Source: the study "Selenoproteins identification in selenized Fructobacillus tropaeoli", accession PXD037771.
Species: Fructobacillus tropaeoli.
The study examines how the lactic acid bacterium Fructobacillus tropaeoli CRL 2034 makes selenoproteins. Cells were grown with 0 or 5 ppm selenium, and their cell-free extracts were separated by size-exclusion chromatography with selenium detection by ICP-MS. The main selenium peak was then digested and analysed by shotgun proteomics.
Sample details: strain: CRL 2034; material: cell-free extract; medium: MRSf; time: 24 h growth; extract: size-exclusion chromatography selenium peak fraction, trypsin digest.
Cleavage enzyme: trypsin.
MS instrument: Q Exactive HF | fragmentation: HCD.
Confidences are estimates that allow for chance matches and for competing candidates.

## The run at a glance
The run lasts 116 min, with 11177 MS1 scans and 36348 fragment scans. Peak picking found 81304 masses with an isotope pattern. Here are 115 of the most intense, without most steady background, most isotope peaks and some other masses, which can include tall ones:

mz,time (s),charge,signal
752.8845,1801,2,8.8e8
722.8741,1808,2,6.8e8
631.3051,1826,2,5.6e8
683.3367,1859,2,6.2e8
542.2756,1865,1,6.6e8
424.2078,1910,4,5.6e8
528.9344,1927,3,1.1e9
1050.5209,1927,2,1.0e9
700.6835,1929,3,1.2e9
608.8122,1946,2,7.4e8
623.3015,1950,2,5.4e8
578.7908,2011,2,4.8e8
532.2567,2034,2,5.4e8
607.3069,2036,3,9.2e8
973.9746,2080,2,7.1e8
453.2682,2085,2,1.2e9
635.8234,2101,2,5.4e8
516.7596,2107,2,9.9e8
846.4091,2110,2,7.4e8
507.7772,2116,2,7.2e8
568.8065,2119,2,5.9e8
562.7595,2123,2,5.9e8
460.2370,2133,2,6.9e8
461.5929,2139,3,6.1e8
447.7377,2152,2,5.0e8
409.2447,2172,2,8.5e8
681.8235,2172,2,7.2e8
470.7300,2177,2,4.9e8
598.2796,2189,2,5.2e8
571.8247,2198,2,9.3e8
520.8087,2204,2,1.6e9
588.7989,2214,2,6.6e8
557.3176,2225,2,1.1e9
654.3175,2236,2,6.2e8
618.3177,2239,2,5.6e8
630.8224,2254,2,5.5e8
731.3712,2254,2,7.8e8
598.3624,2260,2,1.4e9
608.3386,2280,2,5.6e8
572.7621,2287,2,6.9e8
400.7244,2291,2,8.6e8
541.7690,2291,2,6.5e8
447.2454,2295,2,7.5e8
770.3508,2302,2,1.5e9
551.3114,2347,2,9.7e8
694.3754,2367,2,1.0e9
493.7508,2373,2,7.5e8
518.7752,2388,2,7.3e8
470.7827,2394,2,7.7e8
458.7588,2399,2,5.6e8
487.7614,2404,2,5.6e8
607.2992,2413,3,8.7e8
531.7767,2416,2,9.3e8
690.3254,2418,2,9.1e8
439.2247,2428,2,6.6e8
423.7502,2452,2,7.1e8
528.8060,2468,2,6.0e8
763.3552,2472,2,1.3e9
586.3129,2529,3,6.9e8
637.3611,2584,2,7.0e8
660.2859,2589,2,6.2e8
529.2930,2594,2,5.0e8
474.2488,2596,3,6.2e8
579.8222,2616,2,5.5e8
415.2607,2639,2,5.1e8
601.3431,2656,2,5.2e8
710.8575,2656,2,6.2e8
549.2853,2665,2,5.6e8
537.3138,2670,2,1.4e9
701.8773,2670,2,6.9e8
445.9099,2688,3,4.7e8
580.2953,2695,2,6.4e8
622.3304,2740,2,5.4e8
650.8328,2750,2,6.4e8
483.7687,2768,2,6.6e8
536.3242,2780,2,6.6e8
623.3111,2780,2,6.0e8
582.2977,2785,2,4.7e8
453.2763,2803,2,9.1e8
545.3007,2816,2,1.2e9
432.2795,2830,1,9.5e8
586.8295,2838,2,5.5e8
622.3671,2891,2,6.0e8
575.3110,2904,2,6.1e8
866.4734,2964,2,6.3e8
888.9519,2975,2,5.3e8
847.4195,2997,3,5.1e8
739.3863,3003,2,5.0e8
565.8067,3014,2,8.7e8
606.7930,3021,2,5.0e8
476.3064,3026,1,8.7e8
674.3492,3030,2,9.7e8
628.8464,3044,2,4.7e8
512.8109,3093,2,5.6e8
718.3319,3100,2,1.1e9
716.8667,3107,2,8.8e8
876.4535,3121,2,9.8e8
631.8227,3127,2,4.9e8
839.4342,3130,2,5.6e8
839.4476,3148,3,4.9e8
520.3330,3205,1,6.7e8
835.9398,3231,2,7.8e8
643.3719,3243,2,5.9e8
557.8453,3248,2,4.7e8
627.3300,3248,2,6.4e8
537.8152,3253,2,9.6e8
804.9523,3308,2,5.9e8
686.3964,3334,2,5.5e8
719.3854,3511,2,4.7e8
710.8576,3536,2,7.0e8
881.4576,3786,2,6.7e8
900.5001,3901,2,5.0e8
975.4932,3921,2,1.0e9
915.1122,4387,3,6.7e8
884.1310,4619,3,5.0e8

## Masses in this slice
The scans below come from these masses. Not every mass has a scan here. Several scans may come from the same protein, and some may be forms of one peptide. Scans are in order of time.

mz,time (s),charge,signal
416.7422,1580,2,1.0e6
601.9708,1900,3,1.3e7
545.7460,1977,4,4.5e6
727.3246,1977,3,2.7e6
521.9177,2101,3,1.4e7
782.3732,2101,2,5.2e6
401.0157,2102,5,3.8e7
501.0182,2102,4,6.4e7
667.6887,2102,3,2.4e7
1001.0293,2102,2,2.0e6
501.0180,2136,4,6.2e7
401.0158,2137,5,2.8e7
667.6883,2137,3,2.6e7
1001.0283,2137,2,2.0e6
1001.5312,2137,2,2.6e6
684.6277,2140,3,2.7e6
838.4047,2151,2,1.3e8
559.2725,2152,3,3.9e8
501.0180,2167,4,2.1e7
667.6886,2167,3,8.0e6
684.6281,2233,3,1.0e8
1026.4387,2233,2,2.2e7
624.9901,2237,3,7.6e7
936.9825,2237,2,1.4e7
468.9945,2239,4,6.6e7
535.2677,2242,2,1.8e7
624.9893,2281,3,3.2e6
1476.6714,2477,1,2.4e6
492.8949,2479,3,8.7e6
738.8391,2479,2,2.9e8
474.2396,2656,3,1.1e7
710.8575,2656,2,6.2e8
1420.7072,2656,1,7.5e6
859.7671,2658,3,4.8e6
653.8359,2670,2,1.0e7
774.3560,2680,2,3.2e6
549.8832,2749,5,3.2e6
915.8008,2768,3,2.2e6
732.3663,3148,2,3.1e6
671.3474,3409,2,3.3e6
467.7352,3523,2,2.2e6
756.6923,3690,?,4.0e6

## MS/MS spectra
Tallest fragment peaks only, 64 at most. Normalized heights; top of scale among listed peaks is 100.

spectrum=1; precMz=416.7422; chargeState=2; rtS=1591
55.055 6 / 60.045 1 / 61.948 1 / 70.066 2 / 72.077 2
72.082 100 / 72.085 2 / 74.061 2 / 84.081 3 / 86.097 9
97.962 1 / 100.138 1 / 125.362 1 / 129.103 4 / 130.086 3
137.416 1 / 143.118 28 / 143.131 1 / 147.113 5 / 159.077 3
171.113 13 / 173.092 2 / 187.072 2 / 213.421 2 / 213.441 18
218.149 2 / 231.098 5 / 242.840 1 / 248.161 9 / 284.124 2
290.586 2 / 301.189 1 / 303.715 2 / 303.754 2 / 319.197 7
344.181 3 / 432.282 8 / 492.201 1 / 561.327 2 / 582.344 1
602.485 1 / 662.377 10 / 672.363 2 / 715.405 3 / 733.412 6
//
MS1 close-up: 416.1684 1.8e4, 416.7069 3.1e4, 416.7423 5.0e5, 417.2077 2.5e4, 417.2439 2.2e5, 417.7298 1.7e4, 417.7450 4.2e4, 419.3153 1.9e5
Best hit: VATELATK
Chance of being right: 99%
Source protein: Chaperone protein DnaK (dnaK, A0ABN9YJH5)
Peaks accounted for:
m/z 72.082: imm. V
m/z 74.061: imm. T
m/z 84.081: imm. K-NH3
m/z 86.097: imm. L/I
m/z 129.103: y1-H2O
m/z 130.086: y1-NH3
m/z 143.118: a2
m/z 147.113: y1
m/z 171.113: b2
m/z 173.092: int AT
m/z 231.098: int TE
m/z 248.161: y2
m/z 301.189: y3-H2O
m/z 319.197: y3
m/z 344.181: int TEL
m/z 432.282: y4
m/z 561.327: y5
m/z 662.377: y6
m/z 715.405: y7-H2O
m/z 733.412: y7

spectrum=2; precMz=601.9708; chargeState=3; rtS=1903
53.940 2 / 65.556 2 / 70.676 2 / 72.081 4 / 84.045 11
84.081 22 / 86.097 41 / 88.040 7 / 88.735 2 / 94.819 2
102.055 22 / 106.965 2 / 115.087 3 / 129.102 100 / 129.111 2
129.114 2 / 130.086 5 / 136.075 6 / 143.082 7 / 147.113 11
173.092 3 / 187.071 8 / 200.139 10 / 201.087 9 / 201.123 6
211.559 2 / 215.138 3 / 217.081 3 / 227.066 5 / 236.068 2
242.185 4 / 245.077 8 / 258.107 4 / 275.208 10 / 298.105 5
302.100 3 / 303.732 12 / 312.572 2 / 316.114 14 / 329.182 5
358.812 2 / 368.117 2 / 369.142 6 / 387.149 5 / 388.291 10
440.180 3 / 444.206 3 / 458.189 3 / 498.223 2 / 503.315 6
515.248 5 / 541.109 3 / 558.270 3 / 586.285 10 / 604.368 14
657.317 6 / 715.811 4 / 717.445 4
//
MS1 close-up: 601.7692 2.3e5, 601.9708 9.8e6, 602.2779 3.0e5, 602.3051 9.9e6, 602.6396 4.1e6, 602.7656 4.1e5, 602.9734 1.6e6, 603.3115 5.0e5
Best hit: unassigned

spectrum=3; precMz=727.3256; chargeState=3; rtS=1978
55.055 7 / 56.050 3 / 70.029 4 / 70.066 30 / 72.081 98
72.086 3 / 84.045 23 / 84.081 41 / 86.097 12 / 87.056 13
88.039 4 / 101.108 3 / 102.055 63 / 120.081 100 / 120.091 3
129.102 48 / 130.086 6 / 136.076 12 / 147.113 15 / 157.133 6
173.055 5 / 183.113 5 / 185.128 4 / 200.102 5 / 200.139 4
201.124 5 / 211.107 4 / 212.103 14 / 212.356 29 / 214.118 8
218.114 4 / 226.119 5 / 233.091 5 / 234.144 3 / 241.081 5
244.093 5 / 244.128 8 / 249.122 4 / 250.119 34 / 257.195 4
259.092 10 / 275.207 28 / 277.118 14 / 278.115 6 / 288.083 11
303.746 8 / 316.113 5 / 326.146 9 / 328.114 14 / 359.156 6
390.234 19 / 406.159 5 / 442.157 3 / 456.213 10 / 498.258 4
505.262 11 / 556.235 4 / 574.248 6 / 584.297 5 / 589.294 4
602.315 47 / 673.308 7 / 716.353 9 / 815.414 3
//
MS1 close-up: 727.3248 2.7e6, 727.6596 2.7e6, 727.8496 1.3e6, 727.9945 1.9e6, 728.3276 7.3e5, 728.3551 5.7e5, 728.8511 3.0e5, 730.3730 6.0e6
Best hit: KDDNTVDGDFEEVNPDDKK
Chance of being right: 99%
Source protein: Chaperone protein DnaK (dnaK, A0ABN9YJH5)
Peaks accounted for:
m/z 70.066: imm. P
m/z 72.081: imm. V
m/z 84.045: imm. E-H2O
m/z 84.081: imm. K-NH3
m/z 87.056: imm. N
m/z 88.039: imm. D
m/z 101.108: a1
m/z 102.055: imm. E
m/z 120.081: imm. F
m/z 129.102: y1-H2O
m/z 130.086: y1-NH3
m/z 147.113: y1
m/z 173.055: int DG
m/z 183.113: int TV-H2O
m/z 201.124: int TV
m/z 212.103: int NP
m/z 214.118: int VN
m/z 226.119: b2-H2O
m/z 241.081: int EE-H2O
m/z 244.128: b2
m/z 249.122: int FE-CO
m/z 257.195: y2-H2O
m/z 259.092: int EE
m/z 275.207: y2
m/z 277.118: int FE
m/z 288.083: int DGD
m/z 328.114: int PDD
m/z 359.156: b3
m/z 390.234: y3
m/z 406.159: int FEE
m/z 442.157: int NPDD
m/z 505.262: y4
m/z 556.235: b5-H2O
m/z 574.248: b5
m/z 584.297: y5-H2O
m/z 602.315: y5
m/z 673.308: b6
m/z 716.353: y6
m/z 815.414: y7

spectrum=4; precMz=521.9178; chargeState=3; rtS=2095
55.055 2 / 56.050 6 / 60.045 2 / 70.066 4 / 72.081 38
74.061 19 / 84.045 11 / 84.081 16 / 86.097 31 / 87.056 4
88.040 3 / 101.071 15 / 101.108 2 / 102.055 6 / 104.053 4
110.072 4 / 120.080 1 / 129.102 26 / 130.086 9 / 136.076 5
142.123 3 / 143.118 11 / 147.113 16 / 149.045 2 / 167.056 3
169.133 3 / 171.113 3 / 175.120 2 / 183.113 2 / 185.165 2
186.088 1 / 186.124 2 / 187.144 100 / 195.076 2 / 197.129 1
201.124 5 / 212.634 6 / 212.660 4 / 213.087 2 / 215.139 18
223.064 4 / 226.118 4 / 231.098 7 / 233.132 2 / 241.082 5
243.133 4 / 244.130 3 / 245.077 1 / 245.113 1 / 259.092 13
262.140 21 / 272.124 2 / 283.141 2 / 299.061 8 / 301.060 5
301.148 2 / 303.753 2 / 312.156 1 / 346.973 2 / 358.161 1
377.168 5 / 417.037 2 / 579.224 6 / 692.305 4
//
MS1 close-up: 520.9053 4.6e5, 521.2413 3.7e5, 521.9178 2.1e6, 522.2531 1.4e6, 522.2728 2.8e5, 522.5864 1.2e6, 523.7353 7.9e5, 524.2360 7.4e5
Best hit: TLEEVGDKLSDDDK
Chance of being right: 90%
Source protein: Chaperone protein DnaK (dnaK, A0ABN9YJH5)
Peaks accounted for:
m/z 60.045: imm. S
m/z 72.081: imm. V
m/z 74.061: y1 2+
m/z 84.045: imm. E-H2O
m/z 84.081: imm. K-NH3
m/z 86.097: imm. L/I
m/z 88.040: imm. D
m/z 101.108: imm. K
m/z 102.055: imm. E
m/z 129.102: y1-H2O
m/z 130.086: y1-NH3
m/z 147.113: y1
m/z 183.113: int LS-H2O
m/z 187.144: a2
m/z 197.129: b2-H2O
m/z 201.124: int LS
m/z 215.139: b2
m/z 231.098: int EE-CO
m/z 241.082: int EE-H2O
m/z 243.133: int LE
m/z 244.130: y2-H2O
m/z 245.113: y2-NH3
m/z 259.092: int EE
m/z 262.140: y2
m/z 272.124: int VGD
m/z 358.161: int EEV
m/z 377.168: y3
m/z 579.224: y5
m/z 692.305: y6

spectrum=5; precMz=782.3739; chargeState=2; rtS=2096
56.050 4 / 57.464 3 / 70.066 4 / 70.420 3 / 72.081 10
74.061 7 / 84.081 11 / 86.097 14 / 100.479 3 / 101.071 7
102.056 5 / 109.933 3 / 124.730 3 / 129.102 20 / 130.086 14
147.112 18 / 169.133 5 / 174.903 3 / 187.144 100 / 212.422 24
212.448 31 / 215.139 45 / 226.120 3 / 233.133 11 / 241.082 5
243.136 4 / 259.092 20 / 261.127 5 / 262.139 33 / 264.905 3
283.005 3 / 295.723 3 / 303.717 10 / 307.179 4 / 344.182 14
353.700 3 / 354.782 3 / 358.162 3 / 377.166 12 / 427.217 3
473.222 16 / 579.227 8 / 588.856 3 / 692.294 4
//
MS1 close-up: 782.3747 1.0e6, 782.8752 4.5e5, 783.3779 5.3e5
The same neutral mass as scan 4, in a different charge state and at about the same time. Recurring here: that scan's b2, y1, y2, y3 and y5.
Best hit: TLEEVGDKLSDDDK
Chance of being right: 99%
Source protein: Chaperone protein DnaK (dnaK, A0ABN9YJH5)
Peaks accounted for:
m/z 72.081: imm. V
m/z 74.061: a1
m/z 84.081: imm. K-NH3
m/z 86.097: imm. L/I
m/z 102.056: imm. E
m/z 129.102: y1-H2O
m/z 130.086: y1-NH3
m/z 147.112: y1
m/z 187.144: a2
m/z 215.139: b2
m/z 241.082: int EE-H2O
m/z 243.136: int LE
m/z 259.092: int EE
m/z 262.139: y2
m/z 344.182: b3
m/z 358.162: int EEV
m/z 377.166: y3
m/z 473.222: b4
m/z 579.227: y5

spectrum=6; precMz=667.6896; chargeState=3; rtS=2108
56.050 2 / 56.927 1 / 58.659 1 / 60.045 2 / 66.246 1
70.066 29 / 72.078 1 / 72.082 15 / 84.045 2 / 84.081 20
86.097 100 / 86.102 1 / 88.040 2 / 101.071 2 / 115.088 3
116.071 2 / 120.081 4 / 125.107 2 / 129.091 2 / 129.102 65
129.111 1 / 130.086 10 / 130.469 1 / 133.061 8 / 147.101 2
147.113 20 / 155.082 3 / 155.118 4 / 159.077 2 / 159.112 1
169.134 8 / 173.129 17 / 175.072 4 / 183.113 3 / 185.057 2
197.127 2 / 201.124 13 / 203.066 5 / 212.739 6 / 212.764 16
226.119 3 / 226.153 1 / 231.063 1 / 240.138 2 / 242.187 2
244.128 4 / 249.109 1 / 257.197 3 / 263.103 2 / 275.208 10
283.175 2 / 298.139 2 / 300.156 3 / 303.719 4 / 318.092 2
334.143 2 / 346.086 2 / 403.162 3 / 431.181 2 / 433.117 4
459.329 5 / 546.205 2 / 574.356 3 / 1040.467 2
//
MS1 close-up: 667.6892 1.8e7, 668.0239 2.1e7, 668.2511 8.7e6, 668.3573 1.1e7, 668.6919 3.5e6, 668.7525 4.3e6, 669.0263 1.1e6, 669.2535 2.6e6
Best hit: LSDDDKKPTQDALDALKK
Chance of being right: 90%
Source protein: Chaperone protein DnaK (dnaK, A0ABN9YJH5)
Peaks accounted for:
m/z 60.045: imm. S
m/z 70.066: imm. P
m/z 84.045: imm. Q-NH3
m/z 84.081: imm. K-NH3
m/z 86.097: imm. L/I
m/z 88.040: imm. D
m/z 101.071: imm. Q
m/z 129.102: y1-H2O
m/z 130.086: y1-NH3
m/z 147.113: y1
m/z 173.129: a2
m/z 175.072: int SD-CO
m/z 183.113: b2-H2O
m/z 185.057: int SD-H2O
m/z 201.124: b2
m/z 203.066: int SD
m/z 226.153: int KP
m/z 231.063: int DD
m/z 242.187: int LK
m/z 244.128: int DK
m/z 257.197: y2-H2O
m/z 275.208: y2
m/z 298.139: b3-H2O
m/z 300.156: int DAL
m/z 318.092: int SDD
m/z 346.086: int DDD
m/z 431.181: b4
m/z 433.117: int SDDD
m/z 459.329: y4
m/z 546.205: b5
m/z 574.356: y5

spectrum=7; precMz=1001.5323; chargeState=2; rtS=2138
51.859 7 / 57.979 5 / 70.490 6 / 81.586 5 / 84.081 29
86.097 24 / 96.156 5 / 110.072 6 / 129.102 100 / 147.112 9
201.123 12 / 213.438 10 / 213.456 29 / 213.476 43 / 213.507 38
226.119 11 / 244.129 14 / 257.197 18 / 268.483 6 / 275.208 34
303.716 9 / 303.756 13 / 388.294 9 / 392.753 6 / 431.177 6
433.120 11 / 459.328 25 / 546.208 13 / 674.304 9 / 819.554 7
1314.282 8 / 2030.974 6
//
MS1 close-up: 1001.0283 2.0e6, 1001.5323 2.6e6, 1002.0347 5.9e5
Best hit: LSDDDKKPTQDALDALKK as its M+1 isotope
Chance of being right: 90%
Source protein: Chaperone protein DnaK (dnaK, A0ABN9YJH5)
Peaks accounted for:
m/z 84.081: imm. K-NH3
m/z 86.097: imm. L/I
m/z 129.102: y1-H2O
m/z 147.112: y1
m/z 201.123: b2
m/z 257.197: y2-H2O
m/z 275.208: y2
m/z 388.294: y3
m/z 431.177: b4
m/z 433.120: int SDDD
m/z 459.328: y4
m/z 546.208: b5
m/z 674.304: b6

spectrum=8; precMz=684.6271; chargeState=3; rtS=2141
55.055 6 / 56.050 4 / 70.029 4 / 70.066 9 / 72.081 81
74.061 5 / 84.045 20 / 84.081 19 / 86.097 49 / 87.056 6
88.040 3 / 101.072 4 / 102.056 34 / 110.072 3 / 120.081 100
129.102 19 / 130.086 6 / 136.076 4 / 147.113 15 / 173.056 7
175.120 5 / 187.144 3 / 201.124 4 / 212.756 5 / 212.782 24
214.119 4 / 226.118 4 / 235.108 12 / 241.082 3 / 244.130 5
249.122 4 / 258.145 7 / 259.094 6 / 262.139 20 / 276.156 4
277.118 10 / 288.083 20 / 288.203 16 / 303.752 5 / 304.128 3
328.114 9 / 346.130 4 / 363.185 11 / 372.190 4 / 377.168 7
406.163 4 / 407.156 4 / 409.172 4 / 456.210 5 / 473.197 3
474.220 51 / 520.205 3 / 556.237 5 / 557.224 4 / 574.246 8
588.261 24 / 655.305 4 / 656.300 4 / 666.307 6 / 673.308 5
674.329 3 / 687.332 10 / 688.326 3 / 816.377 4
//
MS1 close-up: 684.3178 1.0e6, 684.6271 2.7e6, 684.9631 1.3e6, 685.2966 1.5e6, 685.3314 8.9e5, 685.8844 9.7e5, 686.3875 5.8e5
Against scan 3, this peptide measures about 128.10 Da lighter. Shared peaks include that scan's b2, b5, b6 and y1. Shifted by that mass: that scan's y3 to 262.139 (y2 here), y4 to 377.168 (y3 here), y5 to 474.220 (y4 here), y6 to 588.261 (y5 here), y7 to 687.332 (y6 here).
Best hit: KDDNTVDGDFEEVNPDDK
Chance of being right: 99%
Source protein: Chaperone protein DnaK (dnaK, A0ABN9YJH5)
Peaks accounted for:
m/z 70.066: imm. P
m/z 72.081: imm. V
m/z 74.061: y1 2+
m/z 84.045: imm. E-H2O
m/z 84.081: imm. K-NH3
m/z 87.056: imm. N
m/z 88.040: imm. D
m/z 102.056: imm. E
m/z 120.081: imm. F
m/z 129.102: y1-H2O
m/z 130.086: y1-NH3
m/z 147.113: y1
m/z 173.056: int DG
m/z 201.124: int TV
m/z 214.119: int VN
m/z 226.118: b2-H2O
m/z 241.082: int EE-H2O
m/z 244.130: b2
m/z 249.122: int FE-CO
m/z 259.094: int EE
m/z 262.139: y2
m/z 277.118: int FE
m/z 288.083: int DGD
m/z 328.114: int PDD
m/z 377.168: y3
m/z 406.163: int FEE
m/z 456.210: y4-H2O
m/z 473.197: b4
m/z 474.220: y4
m/z 556.237: b5-H2O
m/z 557.224: b5-NH3
m/z 574.246: b5
m/z 588.261: y5
m/z 655.305: b6-H2O
m/z 656.300: b6-NH3
m/z 673.308: b6
m/z 687.332: y6
m/z 816.377: y7

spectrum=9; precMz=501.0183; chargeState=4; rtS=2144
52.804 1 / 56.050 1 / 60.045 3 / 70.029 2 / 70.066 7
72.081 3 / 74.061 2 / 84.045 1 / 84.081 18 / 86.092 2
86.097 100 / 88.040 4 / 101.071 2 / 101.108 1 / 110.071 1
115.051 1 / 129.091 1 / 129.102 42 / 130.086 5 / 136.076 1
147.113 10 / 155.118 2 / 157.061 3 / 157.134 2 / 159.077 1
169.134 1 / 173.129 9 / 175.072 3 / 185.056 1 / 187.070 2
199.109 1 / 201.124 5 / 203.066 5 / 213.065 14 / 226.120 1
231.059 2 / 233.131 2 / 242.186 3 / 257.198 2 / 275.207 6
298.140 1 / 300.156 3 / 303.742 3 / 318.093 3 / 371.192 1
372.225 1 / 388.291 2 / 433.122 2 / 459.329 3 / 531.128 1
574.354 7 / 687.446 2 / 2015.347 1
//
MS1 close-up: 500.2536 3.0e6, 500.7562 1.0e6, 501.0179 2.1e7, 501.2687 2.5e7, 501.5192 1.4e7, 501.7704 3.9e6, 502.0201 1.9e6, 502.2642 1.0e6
Same neutral mass as scan 6, at another charge. Shared peaks include that scan's b2, y1, y2, y4 and y5.
Best hit: LSDDDKKPTQDALDALKK
Chance of being right: 90%
Source protein: Chaperone protein DnaK (dnaK, A0ABN9YJH5)
Peaks accounted for:
m/z 60.045: imm. S
m/z 70.066: imm. P
m/z 74.061: y1 2+
m/z 84.045: imm. Q-NH3
m/z 84.081: imm. K-NH3
m/z 86.097: imm. L/I
m/z 88.040: imm. D
m/z 101.071: imm. Q
m/z 101.108: imm. K
m/z 129.102: y1-H2O
m/z 130.086: y1-NH3
m/z 147.113: y1
m/z 159.077: int DA-CO
m/z 173.129: a2
m/z 175.072: int SD-CO
m/z 185.056: int SD-H2O
m/z 187.070: int DA
m/z 199.109: int PT
m/z 201.124: b2
m/z 203.066: int SD
m/z 231.059: int DD
m/z 242.186: int LK
m/z 257.198: y2-H2O
m/z 275.207: y2
m/z 298.140: b3-H2O
m/z 300.156: int DAL
m/z 318.093: int SDD
m/z 371.192: int ALDA
m/z 372.225: int DKK
m/z 388.291: y3
m/z 433.122: int SDDD
m/z 459.329: y4
m/z 574.354: y5
m/z 687.446: y6

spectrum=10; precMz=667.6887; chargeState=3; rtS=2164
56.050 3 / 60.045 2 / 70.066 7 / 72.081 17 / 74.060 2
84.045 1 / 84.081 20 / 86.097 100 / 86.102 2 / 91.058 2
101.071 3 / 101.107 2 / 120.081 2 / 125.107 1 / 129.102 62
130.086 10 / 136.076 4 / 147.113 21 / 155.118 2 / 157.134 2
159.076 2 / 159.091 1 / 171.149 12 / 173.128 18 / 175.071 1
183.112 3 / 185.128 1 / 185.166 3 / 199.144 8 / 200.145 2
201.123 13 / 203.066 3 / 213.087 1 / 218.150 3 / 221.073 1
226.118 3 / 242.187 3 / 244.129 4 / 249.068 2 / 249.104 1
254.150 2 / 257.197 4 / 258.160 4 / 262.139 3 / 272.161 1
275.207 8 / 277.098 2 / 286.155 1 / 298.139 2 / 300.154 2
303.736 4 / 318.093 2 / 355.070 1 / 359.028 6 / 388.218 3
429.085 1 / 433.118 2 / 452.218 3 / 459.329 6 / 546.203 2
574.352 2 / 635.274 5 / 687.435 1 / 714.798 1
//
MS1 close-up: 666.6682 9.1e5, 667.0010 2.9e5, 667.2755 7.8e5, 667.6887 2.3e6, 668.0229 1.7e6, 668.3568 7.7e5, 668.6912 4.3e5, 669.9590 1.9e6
Same neutral mass as scan 9, at another charge and at about the same time. Recurring here: scan 9's b2, y1, y1 2+, y2, y4, y5 and y6.
Best hit: LSDDDKKPTQDALDALKK
Chance of being right: 90%
Source protein: Chaperone protein DnaK (dnaK, A0ABN9YJH5)
Peaks accounted for:
m/z 60.045: imm. S
m/z 70.066: imm. P
m/z 74.060: y1 2+
m/z 84.045: imm. Q-NH3
m/z 84.081: imm. K-NH3
m/z 86.097: imm. L/I
m/z 101.071: imm. Q
m/z 101.107: imm. K
m/z 129.102: y1-H2O
m/z 130.086: y1-NH3
m/z 147.113: y1
m/z 157.134: int AL-CO
m/z 173.128: a2
m/z 175.071: int SD-CO
m/z 183.112: b2-H2O
m/z 185.128: int AL
m/z 201.123: b2
m/z 203.066: int SD
m/z 242.187: int LK
m/z 244.129: int DK
m/z 257.197: y2-H2O
m/z 275.207: y2
m/z 298.139: b3-H2O
m/z 300.154: int DAL
m/z 318.093: int SDD
m/z 433.118: int SDDD
m/z 459.329: y4
m/z 546.203: b5
m/z 574.352: y5
m/z 687.435: y6

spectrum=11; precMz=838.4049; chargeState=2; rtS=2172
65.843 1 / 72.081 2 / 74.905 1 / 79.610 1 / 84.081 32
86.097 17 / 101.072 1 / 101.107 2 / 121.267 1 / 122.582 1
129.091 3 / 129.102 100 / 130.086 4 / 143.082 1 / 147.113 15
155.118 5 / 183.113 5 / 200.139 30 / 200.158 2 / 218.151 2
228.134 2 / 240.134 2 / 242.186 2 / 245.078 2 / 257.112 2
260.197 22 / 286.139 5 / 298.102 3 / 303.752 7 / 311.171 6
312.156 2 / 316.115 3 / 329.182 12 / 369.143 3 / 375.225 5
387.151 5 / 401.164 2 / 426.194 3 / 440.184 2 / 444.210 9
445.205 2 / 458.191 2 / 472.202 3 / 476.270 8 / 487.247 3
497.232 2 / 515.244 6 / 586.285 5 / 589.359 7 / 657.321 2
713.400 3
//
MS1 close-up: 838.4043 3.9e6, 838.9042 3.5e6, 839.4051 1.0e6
Best hit: AKEDAAAEDADLTDLK
Chance of being right: 99%
Source protein: Chaperone protein DnaK (dnaK, A0ABN9YJH5)
Peaks accounted for:
m/z 84.081: imm. K-NH3
m/z 86.097: imm. L/I
m/z 101.107: imm. K
m/z 129.102: y1-H2O
m/z 130.086: y1-NH3
m/z 143.082: int AA
m/z 147.113: y1
m/z 183.113: b2-NH3
m/z 200.139: b2
m/z 242.186: y2-H2O
m/z 245.078: int ED
m/z 260.197: y2
m/z 298.102: int EDA-H2O
m/z 311.171: b3-H2O
m/z 312.156: b3-NH3
m/z 316.115: int EDA
m/z 329.182: b3
m/z 375.225: y3
m/z 387.151: int EDAA
m/z 426.194: b4-H2O
m/z 444.210: b4
m/z 476.270: y4
m/z 497.232: b5-H2O
m/z 515.244: b5
m/z 586.285: b6
m/z 589.359: y5
m/z 657.321: b7

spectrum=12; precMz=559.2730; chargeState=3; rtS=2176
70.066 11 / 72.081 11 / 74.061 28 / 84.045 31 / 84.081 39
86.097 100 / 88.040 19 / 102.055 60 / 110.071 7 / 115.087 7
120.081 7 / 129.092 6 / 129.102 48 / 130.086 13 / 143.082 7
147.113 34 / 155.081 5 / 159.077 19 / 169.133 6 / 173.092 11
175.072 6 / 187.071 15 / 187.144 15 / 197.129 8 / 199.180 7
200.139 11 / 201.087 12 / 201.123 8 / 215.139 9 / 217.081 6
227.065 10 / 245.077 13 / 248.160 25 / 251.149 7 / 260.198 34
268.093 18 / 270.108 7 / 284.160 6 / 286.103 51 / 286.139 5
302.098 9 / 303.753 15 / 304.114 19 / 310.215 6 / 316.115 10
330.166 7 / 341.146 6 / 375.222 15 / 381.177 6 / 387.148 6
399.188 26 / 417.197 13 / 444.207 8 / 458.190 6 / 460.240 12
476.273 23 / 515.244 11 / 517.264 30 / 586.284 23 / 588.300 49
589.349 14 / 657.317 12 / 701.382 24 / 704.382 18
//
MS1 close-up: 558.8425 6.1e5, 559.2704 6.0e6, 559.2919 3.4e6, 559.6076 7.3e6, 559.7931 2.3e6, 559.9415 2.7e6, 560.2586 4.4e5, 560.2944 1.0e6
The same neutral mass as scan 11, at another charge and at about the same time. Recurring here: scan 11's b5, b6, b7, y1, y2, y3, y4 and y5.
Best hit: AKEDAAAEDADLTDLK
Chance of being right: 99%
Source protein: Chaperone protein DnaK (dnaK, A0ABN9YJH5)
Peaks accounted for:
m/z 74.061: y1 2+
m/z 84.045: imm. E-H2O
m/z 84.081: imm. K-NH3
m/z 86.097: imm. L/I
m/z 88.040: imm. D
m/z 102.055: imm. E
m/z 129.102: y1-H2O
m/z 130.086: y1-NH3
m/z 147.113: y1
m/z 200.139: b2
m/z 260.198: y2
m/z 302.098: int DAD
m/z 316.115: int EDA
m/z 330.166: int DLT
m/z 375.222: y3
m/z 387.148: int EDAA
m/z 444.207: b4
m/z 476.273: y4
m/z 515.244: b5
m/z 586.284: b6
m/z 589.349: y5
m/z 657.317: b7
m/z 704.382: y6

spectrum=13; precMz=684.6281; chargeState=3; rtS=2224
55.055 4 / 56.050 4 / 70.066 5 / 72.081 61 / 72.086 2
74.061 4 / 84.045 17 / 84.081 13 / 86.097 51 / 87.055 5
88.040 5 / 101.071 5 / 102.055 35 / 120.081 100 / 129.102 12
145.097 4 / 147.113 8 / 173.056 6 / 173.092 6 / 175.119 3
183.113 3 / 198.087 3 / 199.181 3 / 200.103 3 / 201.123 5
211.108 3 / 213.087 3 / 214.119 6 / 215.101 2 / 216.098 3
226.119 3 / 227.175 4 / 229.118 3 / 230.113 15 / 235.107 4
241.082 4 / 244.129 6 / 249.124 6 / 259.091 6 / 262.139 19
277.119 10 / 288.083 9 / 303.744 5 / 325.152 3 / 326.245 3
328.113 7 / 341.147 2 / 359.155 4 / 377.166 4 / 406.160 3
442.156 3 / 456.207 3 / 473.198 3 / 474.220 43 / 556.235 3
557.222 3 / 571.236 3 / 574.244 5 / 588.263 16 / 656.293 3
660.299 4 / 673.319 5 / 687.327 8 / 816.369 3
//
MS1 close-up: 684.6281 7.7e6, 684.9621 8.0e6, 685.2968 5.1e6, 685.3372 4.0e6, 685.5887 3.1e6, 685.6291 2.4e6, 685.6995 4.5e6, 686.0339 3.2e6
The same precursor as scan 8. Recurring here: scan 8's y1, y1 2+, y2, y3, y4, y5, y6 and y7.
Best hit: KDDNTVDGDFEEVNPDDK
Chance of being right: 99%
Source protein: Chaperone protein DnaK (dnaK, A0ABN9YJH5)
Peaks accounted for:
m/z 70.066: imm. P
m/z 72.081: imm. V
m/z 74.061: y1 2+
m/z 84.045: imm. E-H2O
m/z 84.081: imm. K-NH3
m/z 87.055: imm. N
m/z 88.040: imm. D
m/z 102.055: imm. E
m/z 120.081: imm. F
m/z 129.102: y1-H2O
m/z 147.113: y1
m/z 173.056: int DG
m/z 183.113: int TV-H2O
m/z 198.087: int NT-H2O
m/z 201.123: int TV
m/z 211.108: int EV-H2O
m/z 213.087: int PD
m/z 214.119: int VN
m/z 215.101: int VD
m/z 216.098: int NT
m/z 226.119: b2-H2O
m/z 229.118: int EV
m/z 241.082: int EE-H2O
m/z 244.129: b2
m/z 249.124: int FE-CO
m/z 259.091: int EE
m/z 262.139: y2
m/z 277.119: int FE
m/z 288.083: int DGD
m/z 328.113: int PDD
m/z 341.147: b3-H2O
m/z 359.155: b3
m/z 377.166: y3
m/z 406.160: int FEE
m/z 442.156: int NPDD
m/z 456.207: y4-H2O
m/z 473.198: b4
m/z 474.220: y4
m/z 556.235: b5-H2O
m/z 557.222: b5-NH3
m/z 571.236: y5-NH3
m/z 574.244: b5
m/z 588.263: y5
m/z 656.293: b6-NH3
m/z 673.319: b6
m/z 687.327: y6
m/z 816.369: y7

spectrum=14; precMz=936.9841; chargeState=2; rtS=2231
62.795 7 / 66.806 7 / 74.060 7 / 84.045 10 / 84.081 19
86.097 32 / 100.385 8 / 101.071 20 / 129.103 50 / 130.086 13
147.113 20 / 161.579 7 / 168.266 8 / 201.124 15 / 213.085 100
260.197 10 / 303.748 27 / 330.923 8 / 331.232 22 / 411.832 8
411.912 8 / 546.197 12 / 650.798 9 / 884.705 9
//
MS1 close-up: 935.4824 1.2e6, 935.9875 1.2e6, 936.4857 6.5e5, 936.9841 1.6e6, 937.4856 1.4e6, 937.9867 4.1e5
Against scan 9, this peptide measures about 128.09 Da lighter. Shared peaks include that scan's b2 and y1. Shifted by that mass: that scan's y3 to 260.197 (y2 here), y4 to 331.232 (y3 here).
Best hit: LSDDDKKPTQDALDALK
Chance of being right: 90%
Source protein: Chaperone protein DnaK (dnaK, A0ABN9YJH5)
Peaks accounted for:
m/z 74.060: imm. T
m/z 84.045: imm. Q-NH3
m/z 84.081: imm. K-NH3
m/z 86.097: imm. L/I
m/z 101.071: imm. Q
m/z 129.103: y1-H2O
m/z 130.086: y1-NH3
m/z 147.113: y1
m/z 201.124: b2
m/z 260.197: y2
m/z 331.232: y3
m/z 546.197: b5

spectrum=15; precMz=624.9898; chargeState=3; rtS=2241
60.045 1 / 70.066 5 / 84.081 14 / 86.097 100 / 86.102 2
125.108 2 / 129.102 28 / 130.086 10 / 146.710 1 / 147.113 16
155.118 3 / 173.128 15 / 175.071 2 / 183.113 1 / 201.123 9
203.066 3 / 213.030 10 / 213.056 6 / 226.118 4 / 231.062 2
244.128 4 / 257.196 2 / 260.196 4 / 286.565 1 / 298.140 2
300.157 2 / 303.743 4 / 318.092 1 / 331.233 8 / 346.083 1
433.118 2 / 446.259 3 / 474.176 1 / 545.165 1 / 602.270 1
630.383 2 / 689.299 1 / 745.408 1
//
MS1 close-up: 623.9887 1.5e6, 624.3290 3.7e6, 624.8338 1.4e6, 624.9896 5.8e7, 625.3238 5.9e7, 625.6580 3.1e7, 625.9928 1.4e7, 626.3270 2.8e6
The same neutral mass as scan 14, in a different charge state and at about the same time. The peaks in common include that scan's b2, y1, y2 and y3.
Best hit: LSDDDKKPTQDALDALK
Chance of being right: 90%
Source protein: Chaperone protein DnaK (dnaK, A0ABN9YJH5)
Peaks accounted for:
m/z 60.045: imm. S
m/z 70.066: imm. P
m/z 84.081: imm. K-NH3
m/z 86.097: imm. L/I
m/z 129.102: y1-H2O
m/z 130.086: y1-NH3
m/z 147.113: y1
m/z 173.128: a2
m/z 175.071: int SD-CO
m/z 183.113: b2-H2O
m/z 201.123: b2
m/z 203.066: int SD
m/z 231.062: int DD
m/z 244.128: int DK
m/z 257.196: int KK
m/z 260.196: y2
m/z 298.140: b3-H2O
m/z 300.157: int DAL
m/z 318.092: int SDD
m/z 331.233: y3
m/z 433.118: int SDDD
m/z 446.259: y4
m/z 630.383: y6
m/z 745.408: y7

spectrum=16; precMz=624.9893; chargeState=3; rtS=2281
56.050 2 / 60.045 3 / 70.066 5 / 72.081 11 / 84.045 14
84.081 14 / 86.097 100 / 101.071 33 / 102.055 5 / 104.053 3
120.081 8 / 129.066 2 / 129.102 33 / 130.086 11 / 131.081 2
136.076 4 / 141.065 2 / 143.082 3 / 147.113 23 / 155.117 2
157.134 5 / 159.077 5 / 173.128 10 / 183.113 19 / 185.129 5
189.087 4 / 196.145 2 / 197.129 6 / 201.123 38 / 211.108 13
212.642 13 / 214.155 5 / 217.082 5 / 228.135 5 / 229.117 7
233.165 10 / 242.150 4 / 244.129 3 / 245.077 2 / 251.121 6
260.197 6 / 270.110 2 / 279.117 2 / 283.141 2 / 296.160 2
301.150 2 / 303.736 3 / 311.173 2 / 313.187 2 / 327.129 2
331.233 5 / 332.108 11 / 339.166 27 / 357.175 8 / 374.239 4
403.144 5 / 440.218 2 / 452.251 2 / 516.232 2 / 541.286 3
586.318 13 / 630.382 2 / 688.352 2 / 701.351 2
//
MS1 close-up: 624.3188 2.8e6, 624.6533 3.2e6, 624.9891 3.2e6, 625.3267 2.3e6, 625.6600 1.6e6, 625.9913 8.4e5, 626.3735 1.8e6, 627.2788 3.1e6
The same precursor as scan 15. Recurring here: scan 15's b2, y1, y2, y3 and y6.
Best hit: LSDDDKKPTQDALDALK
Chance of being right: 90%
Source protein: Chaperone protein DnaK (dnaK, A0ABN9YJH5)
Peaks accounted for:
m/z 60.045: imm. S
m/z 70.066: imm. P
m/z 84.045: imm. Q-NH3
m/z 84.081: imm. K-NH3
m/z 86.097: imm. L/I
m/z 101.071: imm. Q
m/z 129.102: y1-H2O
m/z 130.086: y1-NH3
m/z 147.113: y1
m/z 173.128: a2
m/z 183.113: b2-H2O
m/z 201.123: b2
m/z 260.197: y2
m/z 331.233: y3
m/z 630.382: y6

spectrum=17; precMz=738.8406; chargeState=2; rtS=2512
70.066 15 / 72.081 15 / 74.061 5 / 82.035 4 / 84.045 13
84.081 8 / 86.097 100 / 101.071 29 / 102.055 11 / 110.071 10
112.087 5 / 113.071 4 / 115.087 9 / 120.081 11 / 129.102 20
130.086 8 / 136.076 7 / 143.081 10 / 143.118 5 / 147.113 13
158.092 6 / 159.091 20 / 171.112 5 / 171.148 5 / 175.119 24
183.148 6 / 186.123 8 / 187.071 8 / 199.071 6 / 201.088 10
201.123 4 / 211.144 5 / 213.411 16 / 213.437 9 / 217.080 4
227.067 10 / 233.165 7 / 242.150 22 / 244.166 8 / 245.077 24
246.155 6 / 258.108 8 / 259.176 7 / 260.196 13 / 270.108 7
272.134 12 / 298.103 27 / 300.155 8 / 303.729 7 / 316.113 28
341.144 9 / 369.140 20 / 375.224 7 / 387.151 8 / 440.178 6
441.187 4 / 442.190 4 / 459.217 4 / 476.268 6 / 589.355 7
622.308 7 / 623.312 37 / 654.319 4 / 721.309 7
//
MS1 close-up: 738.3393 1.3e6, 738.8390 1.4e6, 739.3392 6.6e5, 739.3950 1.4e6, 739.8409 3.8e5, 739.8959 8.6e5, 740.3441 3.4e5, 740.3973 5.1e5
Relative to scan 11, this peptide measures about 199.13 Da lighter. Shared peaks include that scan's y1, y2, y3, y4 and y5. Moved by the same mass: scan 11's b4 to 245.077 (b2 here), b5 to 316.113 (b3 here), b6 to 387.151 (b4 here).
Best hit: EDAAAEDADLTDLK
Chance of being right: 99%
Source protein: Chaperone protein DnaK (dnaK, A0ABN9YJH5)
Peaks accounted for:
m/z 74.061: imm. T
m/z 84.045: imm. E-H2O
m/z 84.081: imm. K-NH3
m/z 86.097: imm. L/I
m/z 102.055: a1
m/z 129.102: y1-H2O
m/z 130.086: y1-NH3
m/z 147.113: y1
m/z 217.080: a2
m/z 227.067: b2-H2O
m/z 245.077: b2
m/z 258.108: int DAA
m/z 260.196: y2
m/z 298.103: b3-H2O
m/z 300.155: int ADL
m/z 316.113: b3
m/z 369.140: b4-H2O
m/z 375.224: y3
m/z 387.151: b4
m/z 440.178: b5-H2O
m/z 476.268: y4
m/z 589.355: y5

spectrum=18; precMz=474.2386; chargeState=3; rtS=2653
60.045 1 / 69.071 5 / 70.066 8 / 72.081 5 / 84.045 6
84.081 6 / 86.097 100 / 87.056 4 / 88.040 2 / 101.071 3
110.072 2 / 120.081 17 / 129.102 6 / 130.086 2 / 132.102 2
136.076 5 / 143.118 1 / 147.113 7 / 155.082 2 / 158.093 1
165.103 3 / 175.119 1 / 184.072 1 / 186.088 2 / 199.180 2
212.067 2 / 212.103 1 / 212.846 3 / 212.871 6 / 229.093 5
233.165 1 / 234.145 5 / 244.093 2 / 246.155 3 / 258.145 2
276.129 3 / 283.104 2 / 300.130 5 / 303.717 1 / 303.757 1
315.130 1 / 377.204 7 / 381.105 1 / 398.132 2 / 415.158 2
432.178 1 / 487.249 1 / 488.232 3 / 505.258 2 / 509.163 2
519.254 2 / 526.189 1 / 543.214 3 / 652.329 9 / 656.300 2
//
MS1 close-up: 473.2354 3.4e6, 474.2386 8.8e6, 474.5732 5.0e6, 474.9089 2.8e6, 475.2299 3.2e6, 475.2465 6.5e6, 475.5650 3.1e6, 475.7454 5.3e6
Best hit: NNADQLIFQTEK
Chance of being right: 99%
Source protein: Chaperone protein DnaK (dnaK, A0ABN9YJH5)
Peaks accounted for:
m/z 84.045: imm. E-H2O
m/z 84.081: imm. K-NH3
m/z 86.097: imm. L/I
m/z 87.056: a1
m/z 88.040: imm. D
m/z 101.071: imm. Q
m/z 120.081: imm. F
m/z 129.102: y1-H2O
m/z 130.086: y1-NH3
m/z 147.113: y1
m/z 158.093: int NA-CO
m/z 186.088: int NA
m/z 212.067: b2-NH3
m/z 229.093: b2
m/z 244.093: int DQ
m/z 258.145: y2-H2O
m/z 283.104: b3-NH3
m/z 300.130: b3
m/z 315.130: int ADQ
m/z 377.204: y3
m/z 398.132: b4-NH3
m/z 415.158: b4
m/z 487.249: y4-H2O
m/z 488.232: y4-NH3
m/z 505.258: y4
m/z 526.189: b5-NH3
m/z 543.214: b5
m/z 652.329: y5
m/z 656.300: b6

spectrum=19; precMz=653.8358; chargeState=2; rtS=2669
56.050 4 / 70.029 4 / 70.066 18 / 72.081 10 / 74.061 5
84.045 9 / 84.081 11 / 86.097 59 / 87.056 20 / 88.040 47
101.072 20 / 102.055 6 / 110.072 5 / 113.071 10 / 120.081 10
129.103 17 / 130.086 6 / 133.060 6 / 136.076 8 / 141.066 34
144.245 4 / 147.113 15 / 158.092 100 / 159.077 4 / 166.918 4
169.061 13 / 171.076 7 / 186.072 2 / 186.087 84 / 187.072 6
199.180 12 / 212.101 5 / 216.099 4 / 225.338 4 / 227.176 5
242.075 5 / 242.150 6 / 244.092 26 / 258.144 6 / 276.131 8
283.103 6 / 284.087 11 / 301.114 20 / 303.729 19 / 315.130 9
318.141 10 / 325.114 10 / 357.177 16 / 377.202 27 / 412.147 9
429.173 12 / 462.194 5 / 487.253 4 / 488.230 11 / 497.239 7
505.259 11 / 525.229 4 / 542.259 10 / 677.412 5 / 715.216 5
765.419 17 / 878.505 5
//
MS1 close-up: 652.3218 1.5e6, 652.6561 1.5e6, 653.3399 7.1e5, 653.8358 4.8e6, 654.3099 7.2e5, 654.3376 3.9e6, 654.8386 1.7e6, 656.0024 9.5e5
Compared with scan 18, this peptide measures about 114.04 Da lighter. Shared peaks include scan 18's y1, y3 and y4. Shifted by that mass: scan 18's b3 to 186.087 (b2 here), b4 to 301.114 (b3 here), b5 to 429.173 (b4 here), b6 to 542.259 (b5 here).
Best hit: NADQLIFQTEK
Chance of being right: 99%
Source protein: Chaperone protein DnaK (dnaK, A0ABN9YJH5)
Peaks accounted for:
m/z 74.061: imm. T
m/z 84.045: imm. E-H2O
m/z 84.081: imm. K-NH3
m/z 86.097: imm. L/I
m/z 87.056: a1
m/z 88.040: imm. D
m/z 101.072: imm. Q
m/z 102.055: imm. E
m/z 120.081: imm. F
m/z 129.103: y1-H2O
m/z 130.086: y1-NH3
m/z 147.113: y1
m/z 158.092: a2
m/z 159.077: int AD-CO
m/z 169.061: b2-NH3
m/z 186.087: b2
m/z 187.072: int AD
m/z 199.180: int LI-CO
m/z 216.099: int DQ-CO
m/z 227.176: int LI
m/z 242.150: int QL
m/z 244.092: int DQ
m/z 258.144: y2-H2O
m/z 283.103: b3-H2O
m/z 284.087: b3-NH3
m/z 301.114: b3
m/z 315.130: int ADQ
m/z 357.177: int DQL
m/z 377.202: y3
m/z 412.147: b4-NH3
m/z 429.173: b4
m/z 487.253: y4-H2O
m/z 488.230: y4-NH3
m/z 505.259: y4
m/z 525.229: b5-NH3
m/z 542.259: b5
m/z 765.419: y6
m/z 878.505: y7

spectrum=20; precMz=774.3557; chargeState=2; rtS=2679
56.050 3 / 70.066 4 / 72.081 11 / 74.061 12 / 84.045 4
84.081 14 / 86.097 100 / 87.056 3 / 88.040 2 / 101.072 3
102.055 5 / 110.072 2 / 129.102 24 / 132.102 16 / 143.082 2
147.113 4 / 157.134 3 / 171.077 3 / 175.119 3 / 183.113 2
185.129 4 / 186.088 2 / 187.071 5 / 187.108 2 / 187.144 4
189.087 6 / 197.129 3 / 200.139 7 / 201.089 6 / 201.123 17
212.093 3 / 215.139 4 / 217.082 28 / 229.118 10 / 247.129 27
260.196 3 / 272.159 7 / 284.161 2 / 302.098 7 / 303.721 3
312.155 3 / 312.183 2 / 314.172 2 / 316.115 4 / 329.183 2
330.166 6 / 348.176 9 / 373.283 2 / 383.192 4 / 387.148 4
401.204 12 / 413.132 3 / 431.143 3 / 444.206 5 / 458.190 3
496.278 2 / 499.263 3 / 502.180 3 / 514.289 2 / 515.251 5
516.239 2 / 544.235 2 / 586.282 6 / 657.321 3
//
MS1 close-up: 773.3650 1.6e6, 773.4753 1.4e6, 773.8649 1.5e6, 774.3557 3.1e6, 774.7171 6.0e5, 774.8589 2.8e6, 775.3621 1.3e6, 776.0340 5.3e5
Against scan 11, the neutral mass is about 128.10 Da lighter. Shared peaks include scan 11's b2, b3, b4, b5, b6 and b7. Shifted by that mass: that scan's y2 to 132.102 (y1 here), y3 to 247.129 (y2 here), y4 to 348.176 (y3 here).
Best hit: AKEDAAAEDADLTDL
Chance of being right: 99%
Source protein: Chaperone protein DnaK (dnaK, A0ABN9YJH5)
Peaks accounted for:
m/z 74.061: imm. T
m/z 84.045: imm. E-H2O
m/z 84.081: imm. K-NH3
m/z 86.097: imm. L/I
m/z 88.040: imm. D
m/z 102.055: imm. E
m/z 132.102: y1
m/z 143.082: int AA
m/z 183.113: b2-NH3
m/z 187.071: int DA
m/z 187.144: int LT-CO
m/z 189.087: int TD-CO
m/z 197.129: int LT-H2O
m/z 200.139: b2
m/z 201.089: int AE
m/z 215.139: int LT
m/z 217.082: int TD
m/z 229.118: y2-H2O
m/z 247.129: y2
m/z 302.098: int DAD
m/z 312.155: b3-NH3
m/z 316.115: int EDA
m/z 329.183: b3
m/z 330.166: y3-H2O
m/z 348.176: y3
m/z 387.148: int EDAA
m/z 401.204: int ADLT
m/z 431.143: int EDAD
m/z 444.206: b4
m/z 515.251: b5
m/z 544.235: b11 2+
m/z 586.282: b6
m/z 657.321: b7

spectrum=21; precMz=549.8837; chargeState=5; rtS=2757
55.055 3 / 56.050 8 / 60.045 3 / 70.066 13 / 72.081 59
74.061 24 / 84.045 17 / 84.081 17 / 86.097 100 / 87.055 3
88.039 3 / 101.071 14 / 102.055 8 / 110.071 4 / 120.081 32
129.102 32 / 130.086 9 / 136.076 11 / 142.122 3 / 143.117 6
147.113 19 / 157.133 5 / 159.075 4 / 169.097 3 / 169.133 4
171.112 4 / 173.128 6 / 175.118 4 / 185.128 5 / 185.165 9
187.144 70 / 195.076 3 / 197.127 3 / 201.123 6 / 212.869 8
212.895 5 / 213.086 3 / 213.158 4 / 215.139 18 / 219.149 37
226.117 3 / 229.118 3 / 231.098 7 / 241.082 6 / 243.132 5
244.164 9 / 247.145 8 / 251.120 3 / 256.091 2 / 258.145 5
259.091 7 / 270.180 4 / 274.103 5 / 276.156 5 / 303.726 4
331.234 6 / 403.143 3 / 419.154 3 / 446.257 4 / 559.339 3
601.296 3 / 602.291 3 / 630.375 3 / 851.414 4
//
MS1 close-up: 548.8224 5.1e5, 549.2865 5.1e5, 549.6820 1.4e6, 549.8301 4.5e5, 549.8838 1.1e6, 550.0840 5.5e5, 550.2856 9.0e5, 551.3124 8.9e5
Best hit: TLEEVGDKLSDDDKKPTQDALDALK as its M+1 isotope
Chance of being right: 90%
Source protein: Chaperone protein DnaK (dnaK, A0ABN9YJH5)
Peaks accounted for:
m/z 60.045: imm. S
m/z 70.066: imm. P
m/z 72.081: imm. V
m/z 74.061: y1 2+
m/z 84.045: imm. E-H2O
m/z 84.081: imm. K-NH3
m/z 86.097: imm. L/I
m/z 88.039: imm. D
m/z 101.071: imm. Q
m/z 102.055: imm. E
m/z 129.102: y1-H2O
m/z 130.086: y1-NH3
m/z 147.113: y1
m/z 157.133: int AL-CO
m/z 173.128: int LS-CO
m/z 185.128: int AL
m/z 187.144: a2
m/z 197.127: b2-H2O
m/z 201.123: int LS
m/z 215.139: b2
m/z 229.118: int EV
m/z 231.098: int EE-CO
m/z 241.082: int EE-H2O
m/z 243.132: int LE
m/z 259.091: int EE
m/z 331.234: y3
m/z 446.257: y4
m/z 559.339: y5
m/z 630.375: y6

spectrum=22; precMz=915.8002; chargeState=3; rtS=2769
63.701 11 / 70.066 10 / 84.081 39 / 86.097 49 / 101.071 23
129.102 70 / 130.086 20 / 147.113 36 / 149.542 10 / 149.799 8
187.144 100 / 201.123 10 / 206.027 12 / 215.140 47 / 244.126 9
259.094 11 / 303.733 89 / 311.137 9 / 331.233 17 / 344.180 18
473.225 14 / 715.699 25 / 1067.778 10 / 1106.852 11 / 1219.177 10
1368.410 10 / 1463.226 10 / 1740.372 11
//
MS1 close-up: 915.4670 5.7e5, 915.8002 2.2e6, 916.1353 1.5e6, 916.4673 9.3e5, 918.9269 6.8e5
Best hit: TLEEVGDKLSDDDKKPTQDALDALK as its M+1 isotope
Chance of being right: 60%
Source protein: Chaperone protein DnaK (dnaK, A0ABN9YJH5), if the peptide is right
Peaks accounted for:
m/z 70.066: imm. P
m/z 84.081: imm. K-NH3
m/z 86.097: imm. L/I
m/z 101.071: imm. Q
m/z 129.102: y1-H2O
m/z 130.086: y1-NH3
m/z 147.113: y1
m/z 187.144: a2
m/z 201.123: int LS
m/z 215.140: b2
m/z 259.094: int EE
m/z 331.233: y3
m/z 344.180: b3
m/z 473.225: b4

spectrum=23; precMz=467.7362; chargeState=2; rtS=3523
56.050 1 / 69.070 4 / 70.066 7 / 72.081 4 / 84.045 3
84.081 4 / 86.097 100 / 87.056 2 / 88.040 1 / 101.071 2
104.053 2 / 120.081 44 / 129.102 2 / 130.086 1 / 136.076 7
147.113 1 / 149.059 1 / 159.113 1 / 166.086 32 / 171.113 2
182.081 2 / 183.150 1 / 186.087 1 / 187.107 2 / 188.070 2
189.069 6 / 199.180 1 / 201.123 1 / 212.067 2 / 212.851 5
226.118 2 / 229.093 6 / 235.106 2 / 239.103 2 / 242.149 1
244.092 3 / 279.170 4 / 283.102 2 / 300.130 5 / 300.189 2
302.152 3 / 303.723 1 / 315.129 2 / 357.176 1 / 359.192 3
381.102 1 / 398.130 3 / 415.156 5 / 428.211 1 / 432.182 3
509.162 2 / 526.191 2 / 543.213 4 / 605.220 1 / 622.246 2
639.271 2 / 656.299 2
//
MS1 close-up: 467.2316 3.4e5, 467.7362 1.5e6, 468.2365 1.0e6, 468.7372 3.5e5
Against scan 18, this peptide measures about 486.24 Da lighter. Recurring here: scan 18's b2, b3, b4, b5 and b6.
Best hit: NNADQLIF
Chance of being right: 99%
Source protein: Chaperone protein DnaK (dnaK, A0ABN9YJH5)
Peaks accounted for:
m/z 84.045: imm. Q-NH3
m/z 86.097: imm. L/I
m/z 87.056: a1
m/z 88.040: imm. D
m/z 101.071: imm. Q
m/z 120.081: imm. F
m/z 166.086: y1
m/z 186.087: int NA
m/z 212.067: b2-NH3
m/z 229.093: b2
m/z 242.149: int QL
m/z 244.092: int DQ
m/z 279.170: y2
m/z 283.102: b3-NH3
m/z 300.130: b3
m/z 315.129: int ADQ
m/z 357.176: int DQL
m/z 398.130: b4-NH3
m/z 415.156: b4
m/z 428.211: int ADQL
m/z 526.191: b5-NH3
m/z 543.213: b5
m/z 639.271: b6-NH3
m/z 656.299: b6

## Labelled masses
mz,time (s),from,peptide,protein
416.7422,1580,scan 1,VATELATK,dnaK
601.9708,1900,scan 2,unlabelled,-
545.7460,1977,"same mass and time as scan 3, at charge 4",KDDNTVDGDFEEVNPDDKK,dnaK
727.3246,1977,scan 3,KDDNTVDGDFEEVNPDDKK,dnaK
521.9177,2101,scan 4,TLEEVGDKLSDDDK,dnaK
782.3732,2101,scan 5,TLEEVGDKLSDDDK,dnaK
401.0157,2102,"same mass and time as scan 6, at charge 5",LSDDDKKPTQDALDALKK,dnaK
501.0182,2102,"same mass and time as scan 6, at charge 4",LSDDDKKPTQDALDALKK,dnaK
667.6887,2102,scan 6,LSDDDKKPTQDALDALKK,dnaK
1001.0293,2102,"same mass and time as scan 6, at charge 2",LSDDDKKPTQDALDALKK,dnaK
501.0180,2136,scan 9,LSDDDKKPTQDALDALKK,dnaK
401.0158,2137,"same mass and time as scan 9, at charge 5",LSDDDKKPTQDALDALKK,dnaK
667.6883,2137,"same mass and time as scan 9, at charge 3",LSDDDKKPTQDALDALKK,dnaK
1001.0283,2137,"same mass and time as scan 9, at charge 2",LSDDDKKPTQDALDALKK,dnaK
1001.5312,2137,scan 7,LSDDDKKPTQDALDALKK as its M+1 isotope,dnaK
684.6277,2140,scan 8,KDDNTVDGDFEEVNPDDK,dnaK
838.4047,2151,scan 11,AKEDAAAEDADLTDLK,dnaK
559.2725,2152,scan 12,AKEDAAAEDADLTDLK,dnaK
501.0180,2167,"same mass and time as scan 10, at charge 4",LSDDDKKPTQDALDALKK,dnaK
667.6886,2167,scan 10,LSDDDKKPTQDALDALKK,dnaK
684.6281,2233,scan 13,KDDNTVDGDFEEVNPDDK,dnaK
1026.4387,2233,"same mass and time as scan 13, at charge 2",KDDNTVDGDFEEVNPDDK,dnaK
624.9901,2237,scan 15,LSDDDKKPTQDALDALK,dnaK
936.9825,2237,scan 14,LSDDDKKPTQDALDALK,dnaK
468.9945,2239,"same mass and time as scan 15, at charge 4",LSDDDKKPTQDALDALK,dnaK
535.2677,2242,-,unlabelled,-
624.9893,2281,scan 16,LSDDDKKPTQDALDALK,dnaK
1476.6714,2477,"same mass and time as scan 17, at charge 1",EDAAAEDADLTDLK,dnaK
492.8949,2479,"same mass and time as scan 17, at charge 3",EDAAAEDADLTDLK,dnaK
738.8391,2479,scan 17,EDAAAEDADLTDLK,dnaK
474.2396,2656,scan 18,NNADQLIFQTEK,dnaK
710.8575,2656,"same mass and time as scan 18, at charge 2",NNADQLIFQTEK,dnaK
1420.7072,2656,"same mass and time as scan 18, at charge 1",NNADQLIFQTEK,dnaK
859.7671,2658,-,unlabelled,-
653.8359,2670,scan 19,NADQLIFQTEK,dnaK
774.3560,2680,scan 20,AKEDAAAEDADLTDL,dnaK
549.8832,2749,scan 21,TLEEVGDKLSDDDKKPTQDALDALK as its M+1 isotope,dnaK
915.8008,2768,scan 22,TLEEVGDKLSDDDKKPTQDALDALK as its M+1 isotope (uncertain),"dnaK, if the peptide is right"
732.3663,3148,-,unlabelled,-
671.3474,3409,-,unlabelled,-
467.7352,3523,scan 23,NNADQLIF,dnaK
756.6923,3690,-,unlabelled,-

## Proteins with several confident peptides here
- Scans 1, 3, 4, 5, 6, 7, 8, 9, 10, 11, 12, 13, 14, 15, 16, 17, 18, 19, 20, 21 and 23: 13 peptides of Chaperone protein DnaK (dnaK, A0ABN9YJH5). These scans cover residues 508-561, 570-577 and 597-615 of its 615 residues. Scan 22 may belong here too.